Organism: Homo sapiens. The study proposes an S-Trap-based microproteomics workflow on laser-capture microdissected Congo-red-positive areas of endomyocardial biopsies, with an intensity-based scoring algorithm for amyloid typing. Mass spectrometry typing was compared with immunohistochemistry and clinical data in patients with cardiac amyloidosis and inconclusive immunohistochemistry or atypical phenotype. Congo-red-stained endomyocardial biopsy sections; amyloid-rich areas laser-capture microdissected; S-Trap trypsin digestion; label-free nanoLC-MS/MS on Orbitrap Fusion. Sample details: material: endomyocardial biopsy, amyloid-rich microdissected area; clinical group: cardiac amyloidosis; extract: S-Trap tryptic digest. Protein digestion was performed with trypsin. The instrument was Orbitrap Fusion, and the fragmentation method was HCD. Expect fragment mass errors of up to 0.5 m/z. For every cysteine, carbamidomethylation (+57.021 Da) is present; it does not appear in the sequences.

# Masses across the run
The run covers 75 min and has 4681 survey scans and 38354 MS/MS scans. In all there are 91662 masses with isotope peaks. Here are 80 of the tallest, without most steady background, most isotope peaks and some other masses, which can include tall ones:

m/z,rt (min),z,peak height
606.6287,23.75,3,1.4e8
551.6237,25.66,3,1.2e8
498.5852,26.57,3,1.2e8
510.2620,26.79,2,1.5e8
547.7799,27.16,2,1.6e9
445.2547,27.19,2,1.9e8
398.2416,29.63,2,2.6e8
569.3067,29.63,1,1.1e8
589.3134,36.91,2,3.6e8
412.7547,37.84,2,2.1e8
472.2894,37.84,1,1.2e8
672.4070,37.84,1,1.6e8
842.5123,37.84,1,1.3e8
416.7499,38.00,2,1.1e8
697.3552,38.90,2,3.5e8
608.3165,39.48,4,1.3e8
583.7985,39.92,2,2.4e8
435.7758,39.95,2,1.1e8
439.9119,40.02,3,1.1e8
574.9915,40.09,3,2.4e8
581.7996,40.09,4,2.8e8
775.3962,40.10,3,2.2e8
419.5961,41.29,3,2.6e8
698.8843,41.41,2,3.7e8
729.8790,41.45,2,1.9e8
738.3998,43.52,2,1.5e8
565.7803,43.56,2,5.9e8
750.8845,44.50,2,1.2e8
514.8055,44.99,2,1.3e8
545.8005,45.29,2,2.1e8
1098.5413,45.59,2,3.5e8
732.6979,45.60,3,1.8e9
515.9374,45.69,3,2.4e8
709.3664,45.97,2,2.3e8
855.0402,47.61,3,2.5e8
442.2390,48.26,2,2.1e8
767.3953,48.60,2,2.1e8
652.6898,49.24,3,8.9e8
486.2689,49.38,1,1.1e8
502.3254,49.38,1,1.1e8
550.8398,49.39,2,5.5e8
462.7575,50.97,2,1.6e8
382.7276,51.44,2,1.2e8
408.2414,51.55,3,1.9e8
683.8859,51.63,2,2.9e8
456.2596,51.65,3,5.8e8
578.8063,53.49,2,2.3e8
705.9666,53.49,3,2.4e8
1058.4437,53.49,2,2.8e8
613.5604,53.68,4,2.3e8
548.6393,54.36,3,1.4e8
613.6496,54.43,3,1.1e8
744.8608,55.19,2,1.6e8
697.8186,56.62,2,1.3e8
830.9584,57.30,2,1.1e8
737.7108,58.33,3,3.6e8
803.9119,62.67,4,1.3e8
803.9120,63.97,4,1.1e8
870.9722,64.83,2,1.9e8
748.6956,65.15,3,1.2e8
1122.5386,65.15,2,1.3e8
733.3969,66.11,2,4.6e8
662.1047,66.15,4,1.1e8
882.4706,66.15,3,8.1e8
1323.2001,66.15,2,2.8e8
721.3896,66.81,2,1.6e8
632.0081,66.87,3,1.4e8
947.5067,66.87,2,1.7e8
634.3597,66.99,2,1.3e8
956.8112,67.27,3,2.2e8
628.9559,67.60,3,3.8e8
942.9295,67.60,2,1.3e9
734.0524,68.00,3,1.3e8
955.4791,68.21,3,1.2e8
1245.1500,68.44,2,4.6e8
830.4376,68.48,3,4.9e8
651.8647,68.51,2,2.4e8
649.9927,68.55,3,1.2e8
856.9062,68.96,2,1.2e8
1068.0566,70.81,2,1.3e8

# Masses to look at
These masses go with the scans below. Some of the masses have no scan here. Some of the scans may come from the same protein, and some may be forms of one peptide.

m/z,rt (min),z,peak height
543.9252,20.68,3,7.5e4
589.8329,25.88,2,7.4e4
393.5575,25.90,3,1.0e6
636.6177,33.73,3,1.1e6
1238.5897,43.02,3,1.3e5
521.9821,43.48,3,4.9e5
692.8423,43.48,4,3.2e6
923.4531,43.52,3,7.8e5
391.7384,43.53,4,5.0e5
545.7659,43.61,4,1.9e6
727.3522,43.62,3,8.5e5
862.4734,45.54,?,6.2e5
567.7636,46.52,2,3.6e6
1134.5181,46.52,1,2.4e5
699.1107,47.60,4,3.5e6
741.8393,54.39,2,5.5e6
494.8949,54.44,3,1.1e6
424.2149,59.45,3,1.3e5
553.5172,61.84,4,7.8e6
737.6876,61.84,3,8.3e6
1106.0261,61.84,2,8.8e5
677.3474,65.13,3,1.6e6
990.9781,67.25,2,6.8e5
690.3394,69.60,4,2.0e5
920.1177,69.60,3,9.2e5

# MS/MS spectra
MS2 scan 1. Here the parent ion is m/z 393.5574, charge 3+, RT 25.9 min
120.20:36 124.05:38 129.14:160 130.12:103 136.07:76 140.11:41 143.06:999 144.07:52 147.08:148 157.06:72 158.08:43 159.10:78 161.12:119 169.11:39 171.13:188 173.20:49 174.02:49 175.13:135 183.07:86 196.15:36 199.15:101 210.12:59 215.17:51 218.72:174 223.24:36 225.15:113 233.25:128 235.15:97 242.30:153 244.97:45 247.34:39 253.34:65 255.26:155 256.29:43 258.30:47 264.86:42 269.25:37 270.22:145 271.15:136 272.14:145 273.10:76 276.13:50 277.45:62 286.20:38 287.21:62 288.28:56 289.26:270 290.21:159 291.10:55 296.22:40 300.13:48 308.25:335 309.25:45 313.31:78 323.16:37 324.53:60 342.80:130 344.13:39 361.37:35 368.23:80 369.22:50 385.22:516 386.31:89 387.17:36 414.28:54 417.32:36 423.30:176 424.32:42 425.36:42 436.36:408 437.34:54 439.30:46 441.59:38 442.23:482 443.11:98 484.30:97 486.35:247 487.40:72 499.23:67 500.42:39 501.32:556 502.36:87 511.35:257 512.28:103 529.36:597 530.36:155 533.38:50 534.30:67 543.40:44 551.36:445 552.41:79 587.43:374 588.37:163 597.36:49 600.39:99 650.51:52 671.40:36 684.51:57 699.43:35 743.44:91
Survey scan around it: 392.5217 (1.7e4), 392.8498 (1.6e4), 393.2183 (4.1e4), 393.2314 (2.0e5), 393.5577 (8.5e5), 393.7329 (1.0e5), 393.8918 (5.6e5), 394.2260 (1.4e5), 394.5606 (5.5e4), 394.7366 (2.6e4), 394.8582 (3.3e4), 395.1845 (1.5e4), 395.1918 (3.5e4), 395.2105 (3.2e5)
First choice: RLDGSVDFK(+14.02)K (prob. 85%); else RLDGSVDFKK(+14.02) (prob. 5%)
The doubt is over which residue is modified.
Source protein: Fibrinogen gamma chain (FGG, P02679)
Fragment ions under the best match:
120.20	Imm-F
129.14	a1 or y1-H2O
147.08	y1
218.72	y3^2+
242.30	a2
270.22	b2
289.26	y2
368.23	b3-NH3
385.22	b3
386.31	b3 isotope
436.36	y3
437.34	y3 isotope
442.23	b4
443.11	b4 isotope
529.36	b5
530.36	b5 isotope
533.38	y4-H2O
551.36	y4
552.41	y4 isotope
650.51	y5
743.44	b7

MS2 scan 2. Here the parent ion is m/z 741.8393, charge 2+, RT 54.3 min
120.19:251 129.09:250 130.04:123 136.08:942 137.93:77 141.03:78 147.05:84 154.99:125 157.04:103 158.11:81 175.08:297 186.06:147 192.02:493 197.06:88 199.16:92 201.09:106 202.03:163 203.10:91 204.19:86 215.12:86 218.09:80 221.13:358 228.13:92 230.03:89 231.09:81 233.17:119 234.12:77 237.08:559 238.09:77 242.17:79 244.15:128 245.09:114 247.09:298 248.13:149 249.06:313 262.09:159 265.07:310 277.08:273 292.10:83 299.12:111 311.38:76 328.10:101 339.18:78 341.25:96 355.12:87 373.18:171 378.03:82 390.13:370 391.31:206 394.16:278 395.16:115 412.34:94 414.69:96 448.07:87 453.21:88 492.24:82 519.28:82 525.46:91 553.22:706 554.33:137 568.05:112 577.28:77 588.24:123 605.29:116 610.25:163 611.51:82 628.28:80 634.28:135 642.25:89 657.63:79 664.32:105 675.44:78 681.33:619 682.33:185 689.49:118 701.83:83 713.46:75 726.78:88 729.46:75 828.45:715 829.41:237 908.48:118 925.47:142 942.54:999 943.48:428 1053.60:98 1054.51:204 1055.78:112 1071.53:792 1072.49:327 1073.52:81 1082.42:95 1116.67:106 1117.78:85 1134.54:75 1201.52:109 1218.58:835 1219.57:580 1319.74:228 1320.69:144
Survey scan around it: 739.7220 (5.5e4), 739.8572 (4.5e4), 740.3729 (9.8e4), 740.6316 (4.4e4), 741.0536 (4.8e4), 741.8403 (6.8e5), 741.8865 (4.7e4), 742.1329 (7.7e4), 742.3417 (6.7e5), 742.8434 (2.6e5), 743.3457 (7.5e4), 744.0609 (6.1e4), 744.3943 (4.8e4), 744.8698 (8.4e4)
First choice: YTFENFQYQSR (prob. 99%)
Source protein: Myozenin-2 (MYOZ2, Q9NPC6)
Fragment ions:
120.19	Imm-F
157.04	y1-H2O
175.08	y1
237.08	a2
244.15	y2-H2O
247.09	b2-H2O
262.09	y2
265.07	b2
341.25	y5^2+
373.18	y3-NH3
390.13	y3
394.16	b3-H2O
412.34	b3
414.69	y6^2+
553.22	y4
554.33	y4 isotope
664.32	y5-NH3
681.33	y5
682.33	y5 isotope
828.45	y6
829.41	y6 isotope
925.47	y7-NH3
942.54	y7
943.48	y7 isotope
1054.51	y8-NH3
1071.53	y8
1072.49	y8 isotope
1201.52	y9-NH3
1218.58	y9
1219.57	y9 isotope
1319.74	y10
1320.69	y10 isotope

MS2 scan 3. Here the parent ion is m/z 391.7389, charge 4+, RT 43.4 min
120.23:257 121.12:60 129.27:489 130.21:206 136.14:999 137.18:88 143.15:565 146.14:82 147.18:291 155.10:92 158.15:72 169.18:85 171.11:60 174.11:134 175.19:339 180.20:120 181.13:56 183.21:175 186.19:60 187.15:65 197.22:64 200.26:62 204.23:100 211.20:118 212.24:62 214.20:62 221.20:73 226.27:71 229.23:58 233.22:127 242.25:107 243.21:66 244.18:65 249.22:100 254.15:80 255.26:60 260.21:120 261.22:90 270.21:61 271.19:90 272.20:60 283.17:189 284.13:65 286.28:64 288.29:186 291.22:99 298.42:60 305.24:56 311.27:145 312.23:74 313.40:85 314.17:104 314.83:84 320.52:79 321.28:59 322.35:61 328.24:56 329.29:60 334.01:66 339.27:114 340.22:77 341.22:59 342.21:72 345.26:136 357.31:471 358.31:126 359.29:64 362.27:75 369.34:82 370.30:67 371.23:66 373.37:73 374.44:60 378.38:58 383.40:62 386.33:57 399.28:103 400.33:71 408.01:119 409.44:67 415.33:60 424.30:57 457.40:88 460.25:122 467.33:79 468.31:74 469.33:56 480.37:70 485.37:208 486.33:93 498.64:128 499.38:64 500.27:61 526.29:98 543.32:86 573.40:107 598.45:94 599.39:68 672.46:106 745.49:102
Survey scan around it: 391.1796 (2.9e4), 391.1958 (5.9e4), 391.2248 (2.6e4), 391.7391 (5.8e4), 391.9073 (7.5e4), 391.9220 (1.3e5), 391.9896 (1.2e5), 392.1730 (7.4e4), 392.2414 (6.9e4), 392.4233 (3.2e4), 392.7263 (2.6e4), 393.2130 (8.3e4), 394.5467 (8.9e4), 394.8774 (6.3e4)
First choice: GAK(+14.02)QSGLYFIKPLK (prob. 75%)
Source protein: Fibrinogen gamma chain (FGG, P02679), if the peptide is right
Fragment ions:
120.23	Imm-F
129.27	b2 or y1-H2O
136.14	Imm-Y
147.18	y1
242.25	y2-H2O
254.15	b3-NH3
260.21	y2
271.19	b3
339.27	y3-H2O
357.31	y3
358.31	y3 isotope
399.28	b4
485.37	y4
526.29	b6-NH3
543.32	b6
598.45	y5
745.49	y6

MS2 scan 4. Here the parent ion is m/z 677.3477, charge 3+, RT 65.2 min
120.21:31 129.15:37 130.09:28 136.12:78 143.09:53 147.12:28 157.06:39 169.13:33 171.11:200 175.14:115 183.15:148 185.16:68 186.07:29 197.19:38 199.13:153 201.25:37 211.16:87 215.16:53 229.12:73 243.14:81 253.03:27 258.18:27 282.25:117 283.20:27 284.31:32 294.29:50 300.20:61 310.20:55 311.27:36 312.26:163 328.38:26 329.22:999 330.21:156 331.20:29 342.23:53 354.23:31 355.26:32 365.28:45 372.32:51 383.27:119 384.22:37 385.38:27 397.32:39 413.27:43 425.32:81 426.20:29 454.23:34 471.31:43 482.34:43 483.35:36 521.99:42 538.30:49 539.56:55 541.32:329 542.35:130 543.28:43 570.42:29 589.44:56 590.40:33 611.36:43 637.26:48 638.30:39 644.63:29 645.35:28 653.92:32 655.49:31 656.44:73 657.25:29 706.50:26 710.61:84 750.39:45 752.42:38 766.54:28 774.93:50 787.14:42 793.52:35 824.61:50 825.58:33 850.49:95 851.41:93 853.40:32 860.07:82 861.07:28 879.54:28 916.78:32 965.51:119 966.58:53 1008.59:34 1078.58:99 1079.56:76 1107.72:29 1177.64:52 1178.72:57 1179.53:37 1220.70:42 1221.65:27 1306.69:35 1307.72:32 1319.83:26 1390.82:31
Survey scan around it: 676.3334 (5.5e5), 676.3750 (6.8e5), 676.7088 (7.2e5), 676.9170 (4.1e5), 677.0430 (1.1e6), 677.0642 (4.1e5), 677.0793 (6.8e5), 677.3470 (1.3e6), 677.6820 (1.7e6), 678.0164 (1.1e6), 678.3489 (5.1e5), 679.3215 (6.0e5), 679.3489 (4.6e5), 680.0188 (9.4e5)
First choice: TPLAVELEVLDGHDPDPGR (prob. 99%)
Source protein: Acyl-coenzyme A thioesterase 1 (ACOT1, Q86TX2) (or a close relative)
Fragment ions:
171.11	a2
175.14	y1
199.13	b2
215.16	y2-NH3
284.31	a3
312.26	b3
329.22	y3
365.28	b4-H2O
383.27	b4
384.22	b4 isotope
482.34	b5
541.32	y5
542.35	y5 isotope
589.44	y11^2+
611.36	b6
653.92	y12^2+
656.44	y6
657.25	y6 isotope
706.50	b7-H2O
710.61	y13^2+
774.93	y14^2+
824.61	y15^2+
850.49	y8
860.07	y16^2+
965.51	y9
966.58	y9 isotope
1078.58	y10
1079.56	y10 isotope
1177.64	y11
1306.69	y12
1307.72	y12 isotope

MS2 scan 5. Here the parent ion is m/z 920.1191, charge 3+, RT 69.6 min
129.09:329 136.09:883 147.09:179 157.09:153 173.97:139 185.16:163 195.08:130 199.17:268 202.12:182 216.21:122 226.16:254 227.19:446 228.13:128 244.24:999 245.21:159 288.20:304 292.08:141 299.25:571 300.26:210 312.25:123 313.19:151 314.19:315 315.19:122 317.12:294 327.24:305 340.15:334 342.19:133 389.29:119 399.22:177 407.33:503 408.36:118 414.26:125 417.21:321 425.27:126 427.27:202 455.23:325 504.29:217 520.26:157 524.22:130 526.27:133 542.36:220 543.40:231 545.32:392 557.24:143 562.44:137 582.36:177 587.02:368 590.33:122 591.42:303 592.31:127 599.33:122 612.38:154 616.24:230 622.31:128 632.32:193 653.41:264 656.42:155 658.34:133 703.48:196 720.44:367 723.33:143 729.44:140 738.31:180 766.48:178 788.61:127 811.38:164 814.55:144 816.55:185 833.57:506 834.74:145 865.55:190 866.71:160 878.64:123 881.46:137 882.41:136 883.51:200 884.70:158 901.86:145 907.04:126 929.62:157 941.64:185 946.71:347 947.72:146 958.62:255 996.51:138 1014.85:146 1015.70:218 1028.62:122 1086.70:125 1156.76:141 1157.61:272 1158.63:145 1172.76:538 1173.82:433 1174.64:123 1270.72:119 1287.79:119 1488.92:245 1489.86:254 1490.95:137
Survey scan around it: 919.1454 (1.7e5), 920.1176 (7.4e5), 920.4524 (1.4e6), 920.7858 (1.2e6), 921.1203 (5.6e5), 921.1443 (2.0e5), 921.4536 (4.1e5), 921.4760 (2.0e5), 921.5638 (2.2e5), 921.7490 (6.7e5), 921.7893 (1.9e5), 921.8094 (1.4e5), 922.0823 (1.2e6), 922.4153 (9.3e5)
First choice: YYQSPW(+3.99)EQAISNDPELLEALYPK (prob. 85%)
Source protein: Myozenin-2 (MYOZ2, Q9NPC6)
Fragment ions:
136.09	Imm-Y
147.09	y1
227.19	y2-NH3
244.24	y2
299.25	a2
327.24	b2
389.29	y3-H2O
407.33	y3
408.36	y3 isotope
427.27	a3
455.23	b3
520.26	y4
542.36	b4
587.02	y10^2+
591.42	y5
592.31	y5 isotope
622.31	b5-NH3
703.48	y6-NH3
720.44	y6
816.55	y7-NH3
833.57	y7
834.74	y7 isotope
907.04	b15^2+
929.62	y8-NH3
946.71	y8
947.72	y8 isotope
958.62	b7
1157.61	b9
1158.63	b9 isotope
1172.76	y10
1173.82	y10 isotope
1270.72	b10 or y11-NH3
1287.79	y11
1488.92	y13
1489.86	y13 isotope

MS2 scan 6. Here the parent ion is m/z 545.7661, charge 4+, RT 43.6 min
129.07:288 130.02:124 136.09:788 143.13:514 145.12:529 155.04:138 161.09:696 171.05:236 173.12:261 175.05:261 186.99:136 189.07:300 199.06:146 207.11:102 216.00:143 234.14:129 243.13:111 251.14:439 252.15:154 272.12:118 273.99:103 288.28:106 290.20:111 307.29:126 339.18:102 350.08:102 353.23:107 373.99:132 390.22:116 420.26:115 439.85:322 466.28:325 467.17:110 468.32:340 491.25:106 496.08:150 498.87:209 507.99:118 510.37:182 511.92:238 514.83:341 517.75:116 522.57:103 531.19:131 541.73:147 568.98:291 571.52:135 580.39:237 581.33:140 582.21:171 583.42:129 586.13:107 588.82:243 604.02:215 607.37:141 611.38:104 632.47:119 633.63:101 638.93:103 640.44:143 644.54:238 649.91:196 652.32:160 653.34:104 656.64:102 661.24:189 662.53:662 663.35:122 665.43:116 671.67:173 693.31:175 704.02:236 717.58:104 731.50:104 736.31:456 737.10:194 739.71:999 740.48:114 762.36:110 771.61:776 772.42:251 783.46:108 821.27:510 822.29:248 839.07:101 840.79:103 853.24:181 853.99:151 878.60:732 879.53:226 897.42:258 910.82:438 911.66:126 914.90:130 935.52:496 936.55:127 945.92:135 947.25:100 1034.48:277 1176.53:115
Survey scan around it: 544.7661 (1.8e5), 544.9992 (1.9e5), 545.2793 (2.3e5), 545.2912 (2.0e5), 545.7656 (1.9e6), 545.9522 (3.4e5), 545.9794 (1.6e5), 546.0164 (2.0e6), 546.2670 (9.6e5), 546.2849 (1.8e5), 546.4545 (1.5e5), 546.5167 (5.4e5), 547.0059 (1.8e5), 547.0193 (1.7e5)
First choice: TSTADYAM(+15.99)FK(+14.02)VGPEADKYR (prob. 90%)
Source protein: Fibrinogen gamma chain (FGG, P02679)
Fragment ions:
136.09	Imm-Y
161.09	a2
171.05	b2-H2O
175.05	y1
189.07	b2
272.12	b3-H2O
290.20	b3
439.85	y7^2+
466.28	y3
467.17	y3 isotope
468.32	y8^2+
514.83	y13^3+
517.75	y9^2+
588.82	y10^2+
652.32	y5
662.53	y11^2+
736.31	y12^2+
771.61	y13^2+
853.24	y14^2+
878.60	y7
879.53	y7 isotope
910.82	y15^2+
935.52	y8
936.55	y8 isotope
945.92	y16^2+
1034.48	y9
1176.53	y10

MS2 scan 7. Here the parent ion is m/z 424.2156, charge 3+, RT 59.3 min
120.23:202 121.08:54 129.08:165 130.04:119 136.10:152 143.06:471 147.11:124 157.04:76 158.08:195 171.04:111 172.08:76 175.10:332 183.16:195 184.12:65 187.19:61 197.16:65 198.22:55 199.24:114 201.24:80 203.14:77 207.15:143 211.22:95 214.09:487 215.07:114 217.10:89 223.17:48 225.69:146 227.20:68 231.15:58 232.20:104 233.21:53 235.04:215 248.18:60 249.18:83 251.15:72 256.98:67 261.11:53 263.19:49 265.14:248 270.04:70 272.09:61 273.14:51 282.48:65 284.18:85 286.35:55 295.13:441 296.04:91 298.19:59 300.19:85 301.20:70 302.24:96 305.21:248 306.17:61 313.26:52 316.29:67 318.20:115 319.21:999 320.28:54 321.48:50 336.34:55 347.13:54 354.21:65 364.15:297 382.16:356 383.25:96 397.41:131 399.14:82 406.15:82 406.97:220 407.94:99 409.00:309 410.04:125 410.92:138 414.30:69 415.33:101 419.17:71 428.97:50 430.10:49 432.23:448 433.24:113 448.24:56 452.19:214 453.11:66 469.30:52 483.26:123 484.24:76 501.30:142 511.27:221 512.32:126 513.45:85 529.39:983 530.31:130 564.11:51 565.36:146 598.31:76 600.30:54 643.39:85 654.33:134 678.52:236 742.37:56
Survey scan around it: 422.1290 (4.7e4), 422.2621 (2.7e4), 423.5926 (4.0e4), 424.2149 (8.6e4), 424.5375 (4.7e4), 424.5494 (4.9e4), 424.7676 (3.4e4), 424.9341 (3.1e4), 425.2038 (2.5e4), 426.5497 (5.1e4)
First choice: FM(+15.99)SFVNPLSGR (prob. 99%)
Source protein: Myozenin-2 (MYOZ2, Q9NPC6)
Fragment ions:
158.08	y1-NH3
175.10	y1
214.09	y2-H2O
232.20	y2
265.14	y5^2+ or b4^2+
295.13	b2
319.21	y3
354.21	a3
364.15	b3-H2O
382.16	b3
383.25	b3 isotope
414.30	y4-H2O
432.23	y4
433.24	y4 isotope
529.39	y5
530.31	y5 isotope
643.39	y6

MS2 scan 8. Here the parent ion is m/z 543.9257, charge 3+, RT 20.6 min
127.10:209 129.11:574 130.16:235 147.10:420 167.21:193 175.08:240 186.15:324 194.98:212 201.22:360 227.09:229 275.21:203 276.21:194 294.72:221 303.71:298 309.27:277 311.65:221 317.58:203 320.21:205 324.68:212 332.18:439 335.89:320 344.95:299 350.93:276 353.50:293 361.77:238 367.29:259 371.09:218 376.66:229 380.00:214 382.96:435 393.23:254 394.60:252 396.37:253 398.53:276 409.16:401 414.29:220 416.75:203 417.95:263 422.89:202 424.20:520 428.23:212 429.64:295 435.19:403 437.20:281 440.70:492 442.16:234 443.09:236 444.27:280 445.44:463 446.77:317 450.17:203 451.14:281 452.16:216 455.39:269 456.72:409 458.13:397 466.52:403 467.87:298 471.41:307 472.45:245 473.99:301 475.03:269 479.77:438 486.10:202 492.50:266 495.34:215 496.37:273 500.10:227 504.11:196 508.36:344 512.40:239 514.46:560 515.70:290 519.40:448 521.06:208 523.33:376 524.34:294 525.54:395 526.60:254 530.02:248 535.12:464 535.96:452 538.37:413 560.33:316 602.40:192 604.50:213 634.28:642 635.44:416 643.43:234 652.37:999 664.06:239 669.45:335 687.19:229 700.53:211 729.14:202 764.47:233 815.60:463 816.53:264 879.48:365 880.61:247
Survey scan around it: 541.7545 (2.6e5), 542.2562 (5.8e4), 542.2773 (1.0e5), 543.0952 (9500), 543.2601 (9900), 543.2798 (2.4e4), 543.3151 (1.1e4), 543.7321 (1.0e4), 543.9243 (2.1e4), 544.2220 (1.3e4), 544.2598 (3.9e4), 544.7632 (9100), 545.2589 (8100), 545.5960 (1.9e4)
First choice: EVHGNDVDGM(+15.99)DLGKK (prob. 99%)
Source protein: Myozenin-2 (MYOZ2, Q9NPC6)
Fragment ions:
129.11	y1-H2O
147.10	y1
201.22	a2
275.21	y2
332.18	y3
382.96	y7^2+
440.70	y8^2+
445.44	y4
560.33	y5
604.50	y11^2+
652.37	b6
764.47	y7
879.48	y8
880.61	y8 isotope

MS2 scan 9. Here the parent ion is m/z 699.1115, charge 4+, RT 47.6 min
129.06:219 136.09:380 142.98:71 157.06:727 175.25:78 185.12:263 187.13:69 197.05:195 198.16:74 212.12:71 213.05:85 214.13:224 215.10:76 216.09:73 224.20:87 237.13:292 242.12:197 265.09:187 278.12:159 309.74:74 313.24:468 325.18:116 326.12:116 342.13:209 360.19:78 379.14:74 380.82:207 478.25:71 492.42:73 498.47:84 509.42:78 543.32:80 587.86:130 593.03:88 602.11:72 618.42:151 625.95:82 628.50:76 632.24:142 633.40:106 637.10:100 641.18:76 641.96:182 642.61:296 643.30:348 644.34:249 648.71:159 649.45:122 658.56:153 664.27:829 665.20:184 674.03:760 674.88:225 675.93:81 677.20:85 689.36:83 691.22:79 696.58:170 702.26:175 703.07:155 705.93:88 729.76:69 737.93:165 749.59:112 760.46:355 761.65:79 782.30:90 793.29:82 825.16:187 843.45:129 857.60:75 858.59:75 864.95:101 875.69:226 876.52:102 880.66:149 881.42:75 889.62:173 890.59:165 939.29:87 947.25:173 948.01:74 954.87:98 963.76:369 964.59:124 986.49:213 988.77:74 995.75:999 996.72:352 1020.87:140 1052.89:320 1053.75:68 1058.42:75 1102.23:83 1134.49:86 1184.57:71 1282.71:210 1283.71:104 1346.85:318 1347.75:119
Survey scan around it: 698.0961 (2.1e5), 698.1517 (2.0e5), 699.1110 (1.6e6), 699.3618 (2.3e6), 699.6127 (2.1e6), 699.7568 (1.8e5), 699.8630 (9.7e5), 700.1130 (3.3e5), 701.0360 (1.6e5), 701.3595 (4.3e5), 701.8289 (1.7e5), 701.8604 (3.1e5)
First choice: AIQLTYNPDESSKPNM(+15.99)IDAATLK(+14.02)SR (prob. 70%); else AIQLTYNPDESSKP(+15.99)NMIDAATLK(+14.02)SR (prob. 15%)
The doubt is over which residue is modified.
Source protein: Fibrinogen gamma chain (FGG, P02679)
Fragment ions under the best match:
136.09	Imm-Y
157.06	a2 or y1-H2O
175.25	y1
185.12	b2
309.74	y5^2+
313.24	b3
380.82	y7^2+
492.42	y13^3+
509.42	b5-H2O
618.42	y5
664.27	y18^3+
674.03	y12^2+
689.36	y6
702.26	y19^3+
737.93	y13^2+
760.46	y7
761.65	y7 isotope
825.16	y15^2+
857.60	y8-H2O
858.59	y8-NH3
875.69	y8
876.52	y8 isotope
889.62	y16^2+
947.25	y17^2+
988.77	y9
995.75	y18^2+
1052.89	y19^2+ or b19^2+
1134.49	y20^2+
1184.57	y21^2+
1346.85	y12
1347.75	y12 isotope

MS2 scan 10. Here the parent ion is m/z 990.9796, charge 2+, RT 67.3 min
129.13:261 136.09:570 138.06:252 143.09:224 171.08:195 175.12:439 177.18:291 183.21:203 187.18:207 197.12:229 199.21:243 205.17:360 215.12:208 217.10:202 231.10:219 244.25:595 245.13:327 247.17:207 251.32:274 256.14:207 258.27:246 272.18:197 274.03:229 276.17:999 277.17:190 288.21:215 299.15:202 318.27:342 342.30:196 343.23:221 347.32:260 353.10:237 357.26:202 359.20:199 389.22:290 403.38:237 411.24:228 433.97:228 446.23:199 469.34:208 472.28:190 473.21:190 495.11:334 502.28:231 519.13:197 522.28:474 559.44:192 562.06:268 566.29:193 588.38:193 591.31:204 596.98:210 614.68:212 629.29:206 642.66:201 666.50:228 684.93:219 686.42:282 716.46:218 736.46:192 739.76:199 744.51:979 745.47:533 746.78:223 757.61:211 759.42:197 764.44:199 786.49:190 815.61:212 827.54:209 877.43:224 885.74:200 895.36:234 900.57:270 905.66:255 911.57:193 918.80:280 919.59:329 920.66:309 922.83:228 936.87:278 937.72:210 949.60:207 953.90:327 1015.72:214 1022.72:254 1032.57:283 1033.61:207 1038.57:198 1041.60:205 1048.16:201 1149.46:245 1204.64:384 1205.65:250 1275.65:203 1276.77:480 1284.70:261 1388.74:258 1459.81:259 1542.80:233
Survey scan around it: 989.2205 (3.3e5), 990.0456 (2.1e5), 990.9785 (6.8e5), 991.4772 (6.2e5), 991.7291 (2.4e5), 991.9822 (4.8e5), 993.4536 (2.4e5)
First choice: GFAVM(+15.99)ALAYYNYEDLPK (prob. 99%)
Source protein: Acyl-coenzyme A thioesterase 1 (ACOT1, Q86TX2) (or a close relative)
Fragment ions:
129.13	y1-H2O
136.09	Imm-Y
177.18	a2
187.18	b2-H2O
205.17	b2
244.25	y2
258.27	b3-H2O
276.17	b3
347.32	a4
357.26	b4-H2O or y3
472.28	y4
522.28	b5
759.42	b8-H2O
764.44	y6
1041.60	y8
1204.64	y9
1205.65	y9 isotope
1275.65	y10
1388.74	y11
1459.81	y12

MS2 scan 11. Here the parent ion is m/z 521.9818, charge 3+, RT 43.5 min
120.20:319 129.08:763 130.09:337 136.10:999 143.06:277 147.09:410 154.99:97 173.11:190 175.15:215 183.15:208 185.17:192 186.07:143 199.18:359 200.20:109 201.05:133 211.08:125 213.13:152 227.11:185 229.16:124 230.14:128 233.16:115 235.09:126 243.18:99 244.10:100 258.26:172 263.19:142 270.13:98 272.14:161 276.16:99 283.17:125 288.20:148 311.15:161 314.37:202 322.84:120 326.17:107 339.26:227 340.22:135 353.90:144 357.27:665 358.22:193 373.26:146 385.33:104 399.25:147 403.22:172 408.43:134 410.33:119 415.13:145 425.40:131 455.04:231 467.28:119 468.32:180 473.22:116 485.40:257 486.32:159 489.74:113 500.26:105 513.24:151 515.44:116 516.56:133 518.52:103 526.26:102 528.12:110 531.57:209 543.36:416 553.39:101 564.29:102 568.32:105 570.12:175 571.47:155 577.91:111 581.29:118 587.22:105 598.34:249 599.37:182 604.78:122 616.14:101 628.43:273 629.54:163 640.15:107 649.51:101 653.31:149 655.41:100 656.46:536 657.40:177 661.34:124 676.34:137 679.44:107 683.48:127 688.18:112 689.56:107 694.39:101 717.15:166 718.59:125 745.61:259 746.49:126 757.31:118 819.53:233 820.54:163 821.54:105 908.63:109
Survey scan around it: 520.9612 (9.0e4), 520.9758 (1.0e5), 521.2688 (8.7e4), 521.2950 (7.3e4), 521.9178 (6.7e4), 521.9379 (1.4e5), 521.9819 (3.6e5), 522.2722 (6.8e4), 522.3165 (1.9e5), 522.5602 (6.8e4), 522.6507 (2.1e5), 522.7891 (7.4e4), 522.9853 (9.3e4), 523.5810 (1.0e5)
First choice: GAK(+14.02)QSGLYFIKPLK (prob. 55%)
Source protein: Fibrinogen gamma chain (FGG, P02679), if the peptide is right
Fragment ions:
120.20	Imm-F
129.08	b2
136.10	Imm-Y
147.09	y1
339.26	y3-H2O
357.27	y3
358.22	y3 isotope
399.25	b4
410.33	b8^2+
455.04	y7^2+
468.32	b5-H2O or y4-NH3
485.40	y4
526.26	b6-NH3
543.36	b6
656.46	b7
657.40	b7 isotope
718.59	y12^2+
745.61	y6
746.49	y6 isotope
819.53	b8
908.63	y7

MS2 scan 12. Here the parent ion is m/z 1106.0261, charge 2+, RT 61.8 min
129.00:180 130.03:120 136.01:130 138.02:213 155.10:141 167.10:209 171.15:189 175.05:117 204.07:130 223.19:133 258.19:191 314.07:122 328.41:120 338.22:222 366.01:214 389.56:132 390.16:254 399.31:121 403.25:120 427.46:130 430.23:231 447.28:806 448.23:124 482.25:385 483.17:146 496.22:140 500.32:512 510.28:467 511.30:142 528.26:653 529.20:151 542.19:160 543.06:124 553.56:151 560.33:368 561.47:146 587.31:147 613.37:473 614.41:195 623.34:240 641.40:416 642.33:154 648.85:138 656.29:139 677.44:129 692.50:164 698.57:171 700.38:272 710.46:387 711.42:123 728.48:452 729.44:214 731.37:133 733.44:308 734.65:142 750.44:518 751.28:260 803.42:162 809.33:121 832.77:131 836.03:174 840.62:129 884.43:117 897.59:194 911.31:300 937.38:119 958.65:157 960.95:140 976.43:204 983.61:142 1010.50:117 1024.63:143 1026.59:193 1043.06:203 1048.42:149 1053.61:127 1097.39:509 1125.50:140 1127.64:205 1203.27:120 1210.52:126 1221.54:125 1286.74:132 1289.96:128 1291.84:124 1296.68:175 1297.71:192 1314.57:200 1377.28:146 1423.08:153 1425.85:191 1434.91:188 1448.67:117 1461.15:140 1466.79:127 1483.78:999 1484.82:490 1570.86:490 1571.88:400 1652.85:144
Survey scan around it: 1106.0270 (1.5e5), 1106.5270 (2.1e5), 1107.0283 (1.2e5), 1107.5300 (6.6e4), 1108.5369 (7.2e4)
First choice: EGFGHLSPTGTTEFW(+3.99)LGNEK (prob. 90%)
Source protein: Fibrinogen gamma chain (FGG, P02679)
Fragment ions:
258.19	y2-H2O
390.16	y3
430.23	y4-NH3
447.28	y4
448.23	y4 isotope
500.32	a5
510.28	b5-H2O
511.30	b5-H2O isotope
528.26	b5
529.20	b5 isotope
560.33	y5
561.47	y5 isotope
613.37	a6
623.34	b6-H2O
641.40	b6
642.33	b6 isotope
700.38	a7
710.46	b7-H2O
711.42	b7-H2O isotope
728.48	b7
729.44	b7 isotope
733.44	y6-NH3 or y13-H2O^2+
750.44	y6
751.28	y6 isotope
897.59	y7
911.31	y16^2+ or b17^2+
983.61	b10
1026.59	y8
1097.39	prec-H2O^2+
1127.64	y9
1296.68	b13-H2O
1314.57	b13
1483.78	y13
1484.82	y13 isotope
1570.86	y14
1571.88	y14 isotope

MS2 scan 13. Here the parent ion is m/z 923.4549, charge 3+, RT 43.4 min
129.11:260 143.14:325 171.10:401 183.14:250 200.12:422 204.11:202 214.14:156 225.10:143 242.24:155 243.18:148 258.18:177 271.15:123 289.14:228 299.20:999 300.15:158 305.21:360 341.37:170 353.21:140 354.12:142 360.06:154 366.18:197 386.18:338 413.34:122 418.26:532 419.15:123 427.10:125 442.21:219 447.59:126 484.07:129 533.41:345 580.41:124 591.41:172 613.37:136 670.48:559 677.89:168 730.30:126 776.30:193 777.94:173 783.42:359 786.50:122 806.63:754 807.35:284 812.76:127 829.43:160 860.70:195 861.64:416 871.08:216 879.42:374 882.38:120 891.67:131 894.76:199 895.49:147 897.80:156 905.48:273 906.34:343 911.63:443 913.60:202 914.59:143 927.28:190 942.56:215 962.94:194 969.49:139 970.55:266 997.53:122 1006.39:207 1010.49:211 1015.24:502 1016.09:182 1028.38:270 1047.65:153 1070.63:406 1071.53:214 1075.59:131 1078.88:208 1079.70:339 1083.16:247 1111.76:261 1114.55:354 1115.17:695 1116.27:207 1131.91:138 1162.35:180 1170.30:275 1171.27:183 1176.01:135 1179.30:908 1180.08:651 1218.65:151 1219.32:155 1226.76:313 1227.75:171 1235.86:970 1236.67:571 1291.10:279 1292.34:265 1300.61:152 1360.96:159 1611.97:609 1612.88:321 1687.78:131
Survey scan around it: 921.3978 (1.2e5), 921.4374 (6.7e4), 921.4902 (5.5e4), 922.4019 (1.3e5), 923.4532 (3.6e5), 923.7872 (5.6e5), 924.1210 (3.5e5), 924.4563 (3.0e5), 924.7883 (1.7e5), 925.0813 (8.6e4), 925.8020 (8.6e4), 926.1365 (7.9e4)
First choice: VAQLEAQCQEPCKDTVQIHDITGK (prob. 99%)
Source protein: Fibrinogen gamma chain (FGG, P02679)
Fragment ions:
129.11	y1-H2O
143.14	a2
171.10	b2
204.11	y2
271.15	a3 or b5^2+
299.20	b3
305.21	y3
418.26	y4
419.15	y4 isotope
533.41	y5
670.48	y6
677.89	y12^2+
783.42	y7
806.63	y14^2+
829.43	b14^2+
871.08	y15^2+ or b15-H2O^2+
882.38	b8-H2O
911.63	y8
1010.49	b9-H2O or y9
1015.24	y17^2+
1028.38	b9
1111.76	y10
1114.55	y19^2+
1176.01	b20^2+
1179.30	y20^2+
1226.76	y11
1227.75	y11 isotope
1235.86	y21^2+
1611.97	y14
1612.88	y14 isotope

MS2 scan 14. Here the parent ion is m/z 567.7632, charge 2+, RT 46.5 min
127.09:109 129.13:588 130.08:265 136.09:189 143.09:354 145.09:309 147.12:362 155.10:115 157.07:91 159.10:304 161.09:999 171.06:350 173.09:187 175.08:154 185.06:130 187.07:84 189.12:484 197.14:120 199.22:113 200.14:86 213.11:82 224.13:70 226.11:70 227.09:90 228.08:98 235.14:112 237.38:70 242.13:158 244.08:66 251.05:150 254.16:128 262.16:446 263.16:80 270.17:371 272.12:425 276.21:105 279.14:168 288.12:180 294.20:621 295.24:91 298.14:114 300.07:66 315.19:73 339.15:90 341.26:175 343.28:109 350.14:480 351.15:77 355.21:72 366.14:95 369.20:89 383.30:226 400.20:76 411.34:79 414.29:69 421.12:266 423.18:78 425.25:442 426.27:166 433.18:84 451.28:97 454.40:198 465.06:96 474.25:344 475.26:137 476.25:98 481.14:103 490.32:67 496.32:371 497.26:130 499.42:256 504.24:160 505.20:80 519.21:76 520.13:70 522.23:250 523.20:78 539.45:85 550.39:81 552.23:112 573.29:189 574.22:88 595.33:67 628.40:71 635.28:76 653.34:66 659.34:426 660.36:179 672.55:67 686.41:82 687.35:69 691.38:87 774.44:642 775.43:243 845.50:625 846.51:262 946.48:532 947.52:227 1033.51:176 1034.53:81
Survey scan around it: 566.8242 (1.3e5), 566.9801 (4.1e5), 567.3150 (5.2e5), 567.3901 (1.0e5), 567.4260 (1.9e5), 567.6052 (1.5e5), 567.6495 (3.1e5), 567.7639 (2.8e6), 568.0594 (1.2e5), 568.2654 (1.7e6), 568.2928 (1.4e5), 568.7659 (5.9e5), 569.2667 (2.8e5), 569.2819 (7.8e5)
First choice: TSTADYAMFK (prob. 99%)
Source protein: Fibrinogen gamma chain (FGG, P02679)
Fragment ions:
129.13	y1-H2O
136.09	Imm-Y
147.12	y1
161.09	a2
171.06	b2-H2O
189.12	b2
262.16	a3
272.12	b3-H2O
276.21	y2-H2O
294.20	y2
343.28	b4-H2O
414.29	y7-H2O^2+
423.18	y7^2+
425.25	y3
426.27	y3 isotope
496.32	y4
497.26	y4 isotope
659.34	y5
660.36	y5 isotope
774.44	y6
775.43	y6 isotope
845.50	y7
846.51	y7 isotope
946.48	y8
947.52	y8 isotope
1033.51	y9
1034.53	y9 isotope

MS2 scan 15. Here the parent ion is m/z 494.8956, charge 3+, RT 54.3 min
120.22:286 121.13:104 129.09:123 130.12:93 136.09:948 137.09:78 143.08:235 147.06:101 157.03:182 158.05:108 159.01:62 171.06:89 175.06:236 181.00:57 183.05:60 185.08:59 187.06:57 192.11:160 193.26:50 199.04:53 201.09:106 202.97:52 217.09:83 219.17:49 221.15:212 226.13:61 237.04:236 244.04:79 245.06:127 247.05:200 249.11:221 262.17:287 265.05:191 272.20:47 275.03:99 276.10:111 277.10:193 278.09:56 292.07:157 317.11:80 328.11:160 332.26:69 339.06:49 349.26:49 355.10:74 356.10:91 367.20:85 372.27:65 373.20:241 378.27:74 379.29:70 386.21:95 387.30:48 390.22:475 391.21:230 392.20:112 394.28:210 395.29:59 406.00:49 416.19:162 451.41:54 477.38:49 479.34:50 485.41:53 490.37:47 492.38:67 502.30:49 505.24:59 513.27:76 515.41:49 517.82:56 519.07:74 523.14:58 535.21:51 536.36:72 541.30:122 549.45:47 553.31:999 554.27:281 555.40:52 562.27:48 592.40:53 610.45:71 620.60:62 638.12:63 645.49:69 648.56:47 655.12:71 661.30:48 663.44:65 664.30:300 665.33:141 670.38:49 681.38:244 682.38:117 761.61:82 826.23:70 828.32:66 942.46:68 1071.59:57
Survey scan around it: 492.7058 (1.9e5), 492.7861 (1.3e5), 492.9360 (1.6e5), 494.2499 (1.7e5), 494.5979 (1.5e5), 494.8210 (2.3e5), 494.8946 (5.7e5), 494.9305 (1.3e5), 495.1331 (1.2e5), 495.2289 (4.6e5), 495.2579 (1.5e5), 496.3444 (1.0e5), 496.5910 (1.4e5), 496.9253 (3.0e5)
The same neutral mass as scan 2, in a different charge state and at about the same time. Recurring here: that scan's y1, y2, y3, y4, y5, y6, y7 and y8.
First choice: YTFENFQYQSR (prob. 99%)
Source protein: Myozenin-2 (MYOZ2, Q9NPC6)
Fragment ions:
120.22	Imm-F
136.09	Imm-Y
157.03	y1-H2O
175.06	y1
237.04	a2
247.05	b2-H2O
262.17	y2
265.05	b2
328.11	b5^2+
373.20	y3-NH3
390.22	y3
394.28	b3-H2O
395.29	b3-H2O isotope
541.30	b4
553.31	y4
554.27	y4 isotope
664.30	y5-NH3
665.33	y5-NH3 isotope
681.38	y5
682.38	y5 isotope
828.32	y6
942.46	y7
1071.59	y8

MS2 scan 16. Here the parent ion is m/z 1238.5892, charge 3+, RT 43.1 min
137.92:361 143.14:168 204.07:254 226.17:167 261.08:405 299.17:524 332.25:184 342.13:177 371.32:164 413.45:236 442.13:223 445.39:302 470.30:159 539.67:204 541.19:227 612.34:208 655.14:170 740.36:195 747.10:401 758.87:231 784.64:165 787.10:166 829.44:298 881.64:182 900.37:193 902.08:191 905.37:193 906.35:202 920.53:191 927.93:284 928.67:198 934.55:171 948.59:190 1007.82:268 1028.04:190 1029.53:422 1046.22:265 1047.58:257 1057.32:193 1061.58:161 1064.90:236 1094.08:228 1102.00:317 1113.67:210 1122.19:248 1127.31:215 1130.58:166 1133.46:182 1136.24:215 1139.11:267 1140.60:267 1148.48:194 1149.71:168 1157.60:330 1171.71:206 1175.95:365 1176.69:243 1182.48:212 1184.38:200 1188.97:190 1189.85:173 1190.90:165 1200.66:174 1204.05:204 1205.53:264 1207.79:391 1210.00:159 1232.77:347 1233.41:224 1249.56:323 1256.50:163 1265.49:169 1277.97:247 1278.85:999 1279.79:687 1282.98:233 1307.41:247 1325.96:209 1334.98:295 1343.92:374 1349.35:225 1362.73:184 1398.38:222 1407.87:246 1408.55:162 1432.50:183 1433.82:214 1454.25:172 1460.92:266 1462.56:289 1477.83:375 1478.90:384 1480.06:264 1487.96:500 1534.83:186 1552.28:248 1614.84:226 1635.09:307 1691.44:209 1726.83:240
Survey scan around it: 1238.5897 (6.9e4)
First choice: VAQLEAQCQEPCKDTVQIHDITGKDCQDIANK isolated at M+1 (prob. 85%)
Source protein: Fibrinogen gamma chain (FGG, P02679)
Fragment ions:
143.14	a2
261.08	y2
299.17	b3
332.25	y3
445.39	y4
541.19	b5
612.34	b6
740.36	b7
784.64	b20^3+
829.44	b14^2+
900.37	b8
928.67	y16^2+
1130.58	y10-H2O
1139.11	y29^3+
1140.60	b10-NH3
1148.48	y10
1157.60	b10
1175.95	b20^2+
1205.53	y31^3+
1249.56	y11
1278.85	y22^2+
1362.73	y12
1477.83	y13
1614.84	y14
1635.09	b28^2+
1691.44	b29^2+
1726.83	b30^2+

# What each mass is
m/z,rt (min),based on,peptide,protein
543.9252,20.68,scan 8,EVHGNDVDGM(+15.99)DLGKK,MYOZ2
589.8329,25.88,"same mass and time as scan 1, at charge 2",RLDGSVDFK(+14.02)K (site uncertain),FGG
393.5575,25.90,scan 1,RLDGSVDFK(+14.02)K (site uncertain),FGG
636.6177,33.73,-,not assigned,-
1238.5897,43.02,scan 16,VAQLEAQCQEPCKDTVQIHDITGKDCQDIANK isolated at M+1,FGG
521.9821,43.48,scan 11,GAK(+14.02)QSGLYFIKPLK (uncertain),"FGG, if the peptide is right"
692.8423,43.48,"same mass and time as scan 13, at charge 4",VAQLEAQCQEPCKDTVQIHDITGK,FGG
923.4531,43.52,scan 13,VAQLEAQCQEPCKDTVQIHDITGK,FGG
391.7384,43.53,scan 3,GAK(+14.02)QSGLYFIKPLK (uncertain),"FGG, if the peptide is right"
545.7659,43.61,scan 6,TSTADYAM(+15.99)FK(+14.02)VGPEADKYR,FGG
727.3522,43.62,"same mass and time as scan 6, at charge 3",TSTADYAM(+15.99)FK(+14.02)VGPEADKYR,FGG
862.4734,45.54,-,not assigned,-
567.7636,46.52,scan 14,TSTADYAMFK,FGG
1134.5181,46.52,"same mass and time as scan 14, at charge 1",TSTADYAMFK,FGG
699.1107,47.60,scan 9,AIQLTYNPDESSKPNM(+15.99)IDAATLK(+14.02)SR (site uncertain),FGG
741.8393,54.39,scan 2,YTFENFQYQSR,MYOZ2
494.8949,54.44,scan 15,YTFENFQYQSR,MYOZ2
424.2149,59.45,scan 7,FM(+15.99)SFVNPLSGR,MYOZ2
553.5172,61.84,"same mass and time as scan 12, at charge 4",EGFGHLSPTGTTEFW(+3.99)LGNEK,FGG
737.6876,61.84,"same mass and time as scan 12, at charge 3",EGFGHLSPTGTTEFW(+3.99)LGNEK,FGG
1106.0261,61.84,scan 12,EGFGHLSPTGTTEFW(+3.99)LGNEK,FGG
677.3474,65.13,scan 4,TPLAVELEVLDGHDPDPGR,ACOT1 (or a close relative)
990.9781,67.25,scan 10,GFAVM(+15.99)ALAYYNYEDLPK,ACOT1 (or a close relative)
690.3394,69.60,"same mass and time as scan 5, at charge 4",YYQSPW(+3.99)EQAISNDPELLEALYPK,MYOZ2
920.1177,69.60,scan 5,YYQSPW(+3.99)EQAISNDPELLEALYPK,MYOZ2

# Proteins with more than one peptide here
- Scans 1, 6, 9, 12, 13, 14 and 16: 7 peptides of Fibrinogen gamma chain (FGG, P02679). These scans cover residues 89-113, 154-185, 223-232, 239-258 and 283-301 of its 453 residues. Scans 3 and 11 may belong here too.
- Scans 2, 5, 7, 8 and 15: 4 peptides of Myozenin-2 (MYOZ2, Q9NPC6). These scans cover residues 21-35, 68-78, 147-169 and 219-229 of its 264 residues.
- Scans 4 and 10: 2 peptides of Acyl-coenzyme A thioesterase 1 (ACOT1, Q86TX2). These scans cover residues 100-118 and 182-198 of its 421 residues. Each could also come from a close relative.